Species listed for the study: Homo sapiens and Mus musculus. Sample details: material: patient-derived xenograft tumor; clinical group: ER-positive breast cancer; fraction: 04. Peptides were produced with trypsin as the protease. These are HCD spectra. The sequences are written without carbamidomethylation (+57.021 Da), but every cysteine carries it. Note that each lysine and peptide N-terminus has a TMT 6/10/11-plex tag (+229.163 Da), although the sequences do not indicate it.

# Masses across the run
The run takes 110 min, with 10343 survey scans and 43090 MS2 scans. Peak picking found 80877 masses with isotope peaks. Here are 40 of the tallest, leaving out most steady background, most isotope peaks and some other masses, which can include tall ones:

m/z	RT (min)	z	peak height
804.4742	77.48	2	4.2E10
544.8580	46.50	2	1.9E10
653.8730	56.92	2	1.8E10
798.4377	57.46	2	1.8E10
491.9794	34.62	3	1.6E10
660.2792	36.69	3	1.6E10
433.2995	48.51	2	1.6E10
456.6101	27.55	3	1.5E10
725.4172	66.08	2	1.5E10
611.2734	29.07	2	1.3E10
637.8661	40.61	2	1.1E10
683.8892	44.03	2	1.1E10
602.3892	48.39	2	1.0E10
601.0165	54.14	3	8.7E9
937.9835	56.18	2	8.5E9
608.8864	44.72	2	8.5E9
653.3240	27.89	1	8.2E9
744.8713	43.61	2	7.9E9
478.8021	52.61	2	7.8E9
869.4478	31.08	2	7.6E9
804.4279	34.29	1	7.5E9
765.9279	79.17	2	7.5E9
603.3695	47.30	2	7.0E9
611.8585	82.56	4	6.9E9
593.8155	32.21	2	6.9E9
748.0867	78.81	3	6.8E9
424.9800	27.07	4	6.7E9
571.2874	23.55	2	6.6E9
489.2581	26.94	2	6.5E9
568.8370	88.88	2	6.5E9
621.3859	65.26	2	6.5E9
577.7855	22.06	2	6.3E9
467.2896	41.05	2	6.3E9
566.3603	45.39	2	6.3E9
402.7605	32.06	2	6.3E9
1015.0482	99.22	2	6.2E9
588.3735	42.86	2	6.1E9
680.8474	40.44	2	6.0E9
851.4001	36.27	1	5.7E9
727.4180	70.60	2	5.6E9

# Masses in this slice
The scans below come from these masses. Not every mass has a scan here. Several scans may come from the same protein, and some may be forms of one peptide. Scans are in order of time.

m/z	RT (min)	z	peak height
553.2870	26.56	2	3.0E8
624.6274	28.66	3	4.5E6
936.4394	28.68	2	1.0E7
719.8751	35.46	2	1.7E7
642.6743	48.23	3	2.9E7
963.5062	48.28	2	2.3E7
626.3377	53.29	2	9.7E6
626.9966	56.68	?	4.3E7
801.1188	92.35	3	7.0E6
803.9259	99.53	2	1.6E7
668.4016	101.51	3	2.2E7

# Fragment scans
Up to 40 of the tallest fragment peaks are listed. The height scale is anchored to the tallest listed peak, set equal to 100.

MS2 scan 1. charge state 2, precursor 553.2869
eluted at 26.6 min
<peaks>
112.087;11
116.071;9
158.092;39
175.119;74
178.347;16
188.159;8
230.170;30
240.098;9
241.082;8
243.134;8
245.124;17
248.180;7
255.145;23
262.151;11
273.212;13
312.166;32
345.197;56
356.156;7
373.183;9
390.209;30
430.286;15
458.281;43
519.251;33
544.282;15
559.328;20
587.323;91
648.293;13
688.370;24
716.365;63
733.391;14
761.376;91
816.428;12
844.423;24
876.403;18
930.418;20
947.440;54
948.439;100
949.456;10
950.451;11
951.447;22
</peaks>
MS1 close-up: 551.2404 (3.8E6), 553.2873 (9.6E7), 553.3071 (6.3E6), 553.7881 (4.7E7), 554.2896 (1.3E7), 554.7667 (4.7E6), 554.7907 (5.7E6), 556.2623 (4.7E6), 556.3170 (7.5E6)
Possible sequences:
  DLEEQSR	99%
Fragment annotation:
<peaks>
112.087;11 <immonium R-NH3>
116.071;9 <unknown>
158.092;39 <y1-NH3>
175.119;74 <y1>
178.347;16 <unknown>
188.159;8 <unknown>
230.170;30 <intact tag>
240.098;9 <unknown>
241.082;8 <unknown>
243.134;8 <int. LE>
245.124;17 <y2-NH3>
248.180;7 <unknown>
255.145;23 <unknown>
262.151;11 <y2>
273.212;13 <unknown>
312.166;32 <unknown>
345.197;56 <b1>
356.156;7 <unknown>
373.183;9 <y3-NH3>
390.209;30 <y3>
430.286;15 <a2>
458.281;43 <b2>
519.251;33 <y4>
544.282;15 <precursor-H2O 2+>
559.328;20 <a3>
587.323;91 <b3>
648.293;13 <y5>
688.370;24 <a4>
716.365;63 <b4>
733.391;14 <unknown>
761.376;91 <y6>
816.428;12 <a5>
844.423;24 <b5>
876.403;18 <unknown>
930.418;20 <unknown>
947.440;54 <unknown>
948.439;100 <unknown>
949.456;10 <unknown>
950.451;11 <unknown>
951.447;22 <unknown>
</peaks>

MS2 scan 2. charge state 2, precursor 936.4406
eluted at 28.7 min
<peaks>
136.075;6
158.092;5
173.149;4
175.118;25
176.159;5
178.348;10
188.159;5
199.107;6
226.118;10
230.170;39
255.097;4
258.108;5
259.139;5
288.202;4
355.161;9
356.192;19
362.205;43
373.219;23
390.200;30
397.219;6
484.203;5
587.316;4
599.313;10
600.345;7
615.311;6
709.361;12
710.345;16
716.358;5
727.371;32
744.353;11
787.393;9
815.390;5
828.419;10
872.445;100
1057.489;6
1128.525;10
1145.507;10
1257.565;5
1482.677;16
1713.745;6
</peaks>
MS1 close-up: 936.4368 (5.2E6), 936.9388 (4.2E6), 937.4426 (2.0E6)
Possible sequences:
  CPQEAGASDQPEPTR	99%
Fragment annotation:
<peaks>
136.075;6 <unknown>
158.092;5 <y1-NH3>
173.149;4 <unknown>
175.118;25 <y1>
176.159;5 <unknown>
178.348;10 <unknown>
188.159;5 <unknown>
199.107;6 <int. PT>
226.118;10 <int. PQ>
230.170;39 <intact tag>
255.097;4 <unknown>
258.108;5 <int. QE>
259.139;5 <y2-NH3>
288.202;4 <unknown>
355.161;9 <int. PQE>
356.192;19 <y3-NH3>
362.205;43 <a1>
373.219;23 <y3>
390.200;30 <b1>
397.219;6 <unknown>
484.203;5 <unknown>
587.316;4 <a3>
599.313;10 <y5>
600.345;7 <unknown>
615.311;6 <b3>
709.361;12 <y6-H2O>
710.345;16 <y6-NH3>
716.358;5 <a4>
727.371;32 <y6>
744.353;11 <b4>
787.393;9 <a5>
815.390;5 <b5>
828.419;10 <unknown>
872.445;100 <unknown>
1057.489;6 <y10>
1128.525;10 <y11>
1145.507;10 <b9>
1257.565;5 <y12>
1482.677;16 <y14>
1713.745;6 <unknown>
</peaks>

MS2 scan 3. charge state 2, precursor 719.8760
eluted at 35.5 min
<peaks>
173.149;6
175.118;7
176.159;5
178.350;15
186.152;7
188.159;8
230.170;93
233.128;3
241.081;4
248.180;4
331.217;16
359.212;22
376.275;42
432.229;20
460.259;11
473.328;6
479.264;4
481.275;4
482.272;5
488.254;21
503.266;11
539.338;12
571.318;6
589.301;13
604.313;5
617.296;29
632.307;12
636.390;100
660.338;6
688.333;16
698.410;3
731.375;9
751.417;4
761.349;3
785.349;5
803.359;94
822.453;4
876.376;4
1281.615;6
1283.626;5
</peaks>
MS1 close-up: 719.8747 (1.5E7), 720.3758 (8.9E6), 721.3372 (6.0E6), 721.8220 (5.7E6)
Possible sequences:
  EEEADPYK	99%
Fragment annotation:
<peaks>
173.149;6 <unknown>
175.118;7 <unknown>
176.159;5 <unknown>
178.350;15 <unknown>
186.152;7 <unknown>
188.159;8 <unknown>
230.170;93 <intact tag>
233.128;3 <unknown>
241.081;4 <unknown>
248.180;4 <unknown>
331.217;16 <a1>
359.212;22 <b1>
376.275;42 <y1>
432.229;20 <unknown>
460.259;11 <a2>
473.328;6 <unknown>
479.264;4 <unknown>
481.275;4 <unknown>
482.272;5 <unknown>
488.254;21 <b2>
503.266;11 <unknown>
539.338;12 <y2>
571.318;6 <unknown>
589.301;13 <a3>
604.313;5 <unknown>
617.296;29 <b3>
632.307;12 <unknown>
636.390;100 <y3>
660.338;6 <a4>
688.333;16 <b4>
698.410;3 <unknown>
731.375;9 <unknown>
751.417;4 <y4>
761.349;3 <unknown>
785.349;5 <b5-H2O>
803.359;94 <b5>
822.453;4 <y5>
876.376;4 <unknown>
1281.615;6 <unknown>
1283.626;5 <unknown>
</peaks>

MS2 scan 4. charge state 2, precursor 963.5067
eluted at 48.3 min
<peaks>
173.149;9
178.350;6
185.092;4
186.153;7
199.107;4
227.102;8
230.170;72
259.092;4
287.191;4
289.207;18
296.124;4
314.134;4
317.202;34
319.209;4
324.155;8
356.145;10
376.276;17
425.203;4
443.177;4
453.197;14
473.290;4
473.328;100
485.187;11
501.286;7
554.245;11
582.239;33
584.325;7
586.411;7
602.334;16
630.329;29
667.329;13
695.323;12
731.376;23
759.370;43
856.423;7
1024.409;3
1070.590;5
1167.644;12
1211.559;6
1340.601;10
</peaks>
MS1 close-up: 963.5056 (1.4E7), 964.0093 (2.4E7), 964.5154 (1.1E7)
Possible sequences:
  SPSEEPPEEEIPK	99%
Fragment annotation:
<peaks>
173.149;9 <unknown>
178.350;6 <unknown>
185.092;4 <int. PS>
186.153;7 <unknown>
199.107;4 <int. EP-CO>
227.102;8 <int. EP>
230.170;72 <intact tag>
259.092;4 <int. EE>
287.191;4 <unknown>
289.207;18 <a1>
296.124;4 <int. PSE-H2O>
314.134;4 <int. PSE>
317.202;34 <b1>
319.209;4 <unknown>
324.155;8 <int. EPP>
356.145;10 <int. EEP>
376.276;17 <y1>
425.203;4 <unknown>
443.177;4 <int. PSEE>
453.197;14 <int. EEPP>
473.290;4 <a3>
473.328;100 <y2>
485.187;11 <int. PEEE>
501.286;7 <b3>
554.245;11 <unknown>
582.239;33 <int. PPEEE>
584.325;7 <y8 2+>
586.411;7 <y3>
602.334;16 <a4>
630.329;29 <b4>
667.329;13 <unknown>
695.323;12 <int. PPEEEI>
731.376;23 <a5>
759.370;43 <b5>
856.423;7 <b6>
1024.409;3 <unknown>
1070.590;5 <y7>
1167.644;12 <y8>
1211.559;6 <b9>
1340.601;10 <b10>
</peaks>

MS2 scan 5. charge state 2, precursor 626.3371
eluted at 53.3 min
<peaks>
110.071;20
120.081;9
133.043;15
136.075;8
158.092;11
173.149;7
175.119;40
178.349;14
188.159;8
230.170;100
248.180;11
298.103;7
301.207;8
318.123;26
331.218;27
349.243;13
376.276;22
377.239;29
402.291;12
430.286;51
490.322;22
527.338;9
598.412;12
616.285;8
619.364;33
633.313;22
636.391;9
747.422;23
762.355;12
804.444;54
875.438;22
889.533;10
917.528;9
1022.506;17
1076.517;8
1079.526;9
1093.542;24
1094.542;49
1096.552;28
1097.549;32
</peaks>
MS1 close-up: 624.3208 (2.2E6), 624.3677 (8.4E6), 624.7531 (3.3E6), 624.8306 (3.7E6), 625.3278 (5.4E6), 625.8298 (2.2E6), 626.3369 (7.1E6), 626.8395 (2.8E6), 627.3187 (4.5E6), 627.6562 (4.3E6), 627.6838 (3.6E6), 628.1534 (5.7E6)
Possible sequences:
  FLEQGICR	99%
Fragment annotation:
<peaks>
110.071;20 <unknown>
120.081;9 <immonium F>
133.043;15 <immonium C(cam)>
136.075;8 <unknown>
158.092;11 <y1-NH3>
173.149;7 <unknown>
175.119;40 <y1>
178.349;14 <unknown>
188.159;8 <unknown>
230.170;100 <intact tag>
248.180;11 <unknown>
298.103;7 <unknown>
301.207;8 <unknown>
318.123;26 <y2-NH3>
331.218;27 <unknown>
349.243;13 <a1>
376.276;22 <unknown>
377.239;29 <b1>
402.291;12 <unknown>
430.286;51 <unknown>
490.322;22 <b2>
527.338;9 <unknown>
598.412;12 <unknown>
616.285;8 <y5-NH3>
619.364;33 <b3>
633.313;22 <y5>
636.391;9 <unknown>
747.422;23 <b4>
762.355;12 <y6>
804.444;54 <b5>
875.438;22 <y7>
889.533;10 <a6>
917.528;9 <b6>
1022.506;17 <unknown>
1076.517;8 <unknown>
1079.526;9 <unknown>
1093.542;24 <unknown>
1094.542;49 <unknown>
1096.552;28 <unknown>
1097.549;32 <unknown>
</peaks>

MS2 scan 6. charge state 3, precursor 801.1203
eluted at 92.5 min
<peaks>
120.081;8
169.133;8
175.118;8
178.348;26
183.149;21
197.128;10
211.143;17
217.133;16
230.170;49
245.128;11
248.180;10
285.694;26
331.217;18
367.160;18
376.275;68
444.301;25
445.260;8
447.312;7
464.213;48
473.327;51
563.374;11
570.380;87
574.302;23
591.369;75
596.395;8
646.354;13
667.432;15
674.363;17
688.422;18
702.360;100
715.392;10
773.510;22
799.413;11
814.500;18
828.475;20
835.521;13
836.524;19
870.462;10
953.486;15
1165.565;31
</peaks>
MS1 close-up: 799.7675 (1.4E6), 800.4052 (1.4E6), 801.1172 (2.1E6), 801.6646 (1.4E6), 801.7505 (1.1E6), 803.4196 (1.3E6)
Possible sequences:
  SQEQPPGPDPLLVPFPPK	99%
Fragment annotation:
<peaks>
120.081;8 <immonium F>
169.133;8 <int. VP-CO>
175.118;8 <unknown>
178.348;26 <unknown>
183.149;21 <int. PL-CO>
197.128;10 <int. VP>
211.143;17 <int. PL>
217.133;16 <int. PF-CO>
230.170;49 <intact tag>
245.128;11 <int. PF>
248.180;10 <unknown>
285.694;26 <y3 2+>
331.217;18 <unknown>
367.160;18 <int. PGPD>
376.275;68 <y1>
444.301;25 <unknown>
445.260;8 <b2>
447.312;7 <unknown>
464.213;48 <int. PPGPD>
473.327;51 <y2>
563.374;11 <unknown>
570.380;87 <y3>
574.302;23 <b3>
591.369;75 <unknown>
596.395;8 <unknown>
646.354;13 <unknown>
667.432;15 <unknown>
674.363;17 <a4>
688.422;18 <unknown>
702.360;100 <b4>
715.392;10 <unknown>
773.510;22 <unknown>
799.413;11 <b5>
814.500;18 <y5>
828.475;20 <unknown>
835.521;13 <unknown>
836.524;19 <unknown>
870.462;10 <unknown>
953.486;15 <b7>
1165.565;31 <b9>
</peaks>

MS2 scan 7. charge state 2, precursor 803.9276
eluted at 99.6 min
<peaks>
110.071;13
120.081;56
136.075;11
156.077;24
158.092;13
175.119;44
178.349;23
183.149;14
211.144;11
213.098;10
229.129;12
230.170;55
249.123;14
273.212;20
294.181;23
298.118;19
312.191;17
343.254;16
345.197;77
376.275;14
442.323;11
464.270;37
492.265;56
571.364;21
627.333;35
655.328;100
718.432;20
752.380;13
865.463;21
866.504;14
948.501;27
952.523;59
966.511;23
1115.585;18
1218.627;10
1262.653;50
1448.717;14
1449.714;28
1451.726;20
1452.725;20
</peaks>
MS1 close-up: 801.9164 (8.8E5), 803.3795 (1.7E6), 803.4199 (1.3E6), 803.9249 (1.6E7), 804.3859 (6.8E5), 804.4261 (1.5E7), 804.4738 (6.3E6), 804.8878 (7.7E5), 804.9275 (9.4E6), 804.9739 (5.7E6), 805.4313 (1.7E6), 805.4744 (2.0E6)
Possible sequences:
  DFYPLTFFTAR	99%
Fragment annotation:
<peaks>
110.071;13 <unknown>
120.081;56 <immonium F>
136.075;11 <immonium Y>
156.077;24 <unknown>
158.092;13 <y1-NH3>
175.119;44 <y1>
178.349;23 <unknown>
183.149;14 <int. PL-CO>
211.144;11 <int. PL>
213.098;10 <unknown>
229.129;12 <y2-NH3>
230.170;55 <intact tag>
249.123;14 <int. TF>
273.212;20 <unknown>
294.181;23 <int. PLT-H2O>
298.118;19 <unknown>
312.191;17 <int. PLT>
343.254;16 <unknown>
345.197;77 <b1>
376.275;14 <unknown>
442.323;11 <unknown>
464.270;37 <a2>
492.265;56 <b2>
571.364;21 <unknown>
627.333;35 <a3>
655.328;100 <b3>
718.432;20 <unknown>
752.380;13 <b4>
865.463;21 <b5>
866.504;14 <unknown>
948.501;27 <b6-H2O>
952.523;59 <y8>
966.511;23 <b6>
1115.585;18 <y9>
1218.627;10 <unknown>
1262.653;50 <y10>
1448.717;14 <unknown>
1449.714;28 <unknown>
1451.726;20 <unknown>
1452.725;20 <unknown>
</peaks>

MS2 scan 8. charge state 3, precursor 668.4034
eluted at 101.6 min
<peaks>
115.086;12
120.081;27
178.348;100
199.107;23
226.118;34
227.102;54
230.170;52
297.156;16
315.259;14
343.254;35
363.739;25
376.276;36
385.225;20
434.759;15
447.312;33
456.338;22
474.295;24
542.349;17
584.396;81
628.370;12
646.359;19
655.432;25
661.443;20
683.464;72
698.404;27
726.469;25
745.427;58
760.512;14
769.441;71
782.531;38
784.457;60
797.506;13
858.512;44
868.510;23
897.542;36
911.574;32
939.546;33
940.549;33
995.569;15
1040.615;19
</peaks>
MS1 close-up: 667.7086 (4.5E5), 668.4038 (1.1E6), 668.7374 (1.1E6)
Possible sequences:
  AAAVLAAESMVVTLAK	90%
Fragment annotation:
<peaks>
115.086;12 <unknown>
120.081;27 <unknown>
178.348;100 <unknown>
199.107;23 <unknown>
226.118;34 <unknown>
227.102;54 <unknown>
230.170;52 <intact tag>
297.156;16 <unknown>
315.259;14 <unknown>
343.254;35 <unknown>
363.739;25 <unknown>
376.276;36 <y1>
385.225;20 <unknown>
434.759;15 <unknown>
447.312;33 <y2>
456.338;22 <unknown>
474.295;24 <unknown>
542.349;17 <b4>
584.396;81 <unknown>
628.370;12 <unknown>
646.359;19 <unknown>
655.432;25 <b5>
661.443;20 <y4>
683.464;72 <unknown>
698.404;27 <unknown>
726.469;25 <b6>
745.427;58 <unknown>
760.512;14 <y5>
769.441;71 <unknown>
782.531;38 <unknown>
784.457;60 <unknown>
797.506;13 <b7>
858.512;44 <unknown>
868.510;23 <unknown>
897.542;36 <unknown>
911.574;32 <unknown>
939.546;33 <unknown>
940.549;33 <unknown>
995.569;15 <b9-H2O>
1040.615;19 <unknown>
</peaks>

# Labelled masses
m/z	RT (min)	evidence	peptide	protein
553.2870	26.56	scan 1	DLEEQSR	APPL1
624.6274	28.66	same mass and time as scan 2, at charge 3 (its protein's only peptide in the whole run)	CPQEAGASDQPEPTR	AKAP5 (rests on one peptide)
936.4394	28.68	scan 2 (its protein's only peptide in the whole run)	CPQEAGASDQPEPTR	AKAP5 (rests on one peptide)
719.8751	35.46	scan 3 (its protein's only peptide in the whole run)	EEEADPYK	TAF3 (rests on one peptide)
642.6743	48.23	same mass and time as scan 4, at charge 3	SPSEEPPEEEIPK	PDIA2
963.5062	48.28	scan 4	SPSEEPPEEEIPK	PDIA2
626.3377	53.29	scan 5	FLEQGICR	HELZ
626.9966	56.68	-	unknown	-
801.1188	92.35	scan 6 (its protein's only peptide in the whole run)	SQEQPPGPDPLLVPFPPK	Fbrs (rests on one peptide)
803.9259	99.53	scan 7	DFYPLTFFTAR	HELZ
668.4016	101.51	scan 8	AAAVLAAESMVVTLAK	PDIA2

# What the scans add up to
- Scans 4 and 8: 2 peptides of Protein disulfide-isomerase A2 (PDIA2, Q13087, Homo sapiens). These scans cover residues 28-40 and 84-99 of its 525 residues.
- Scans 5 and 7: 2 peptides of Probable helicase with zinc finger domain (HELZ, P42694, Homo sapiens). These scans cover residues 187-194 and 896-906 of its 1942 residues.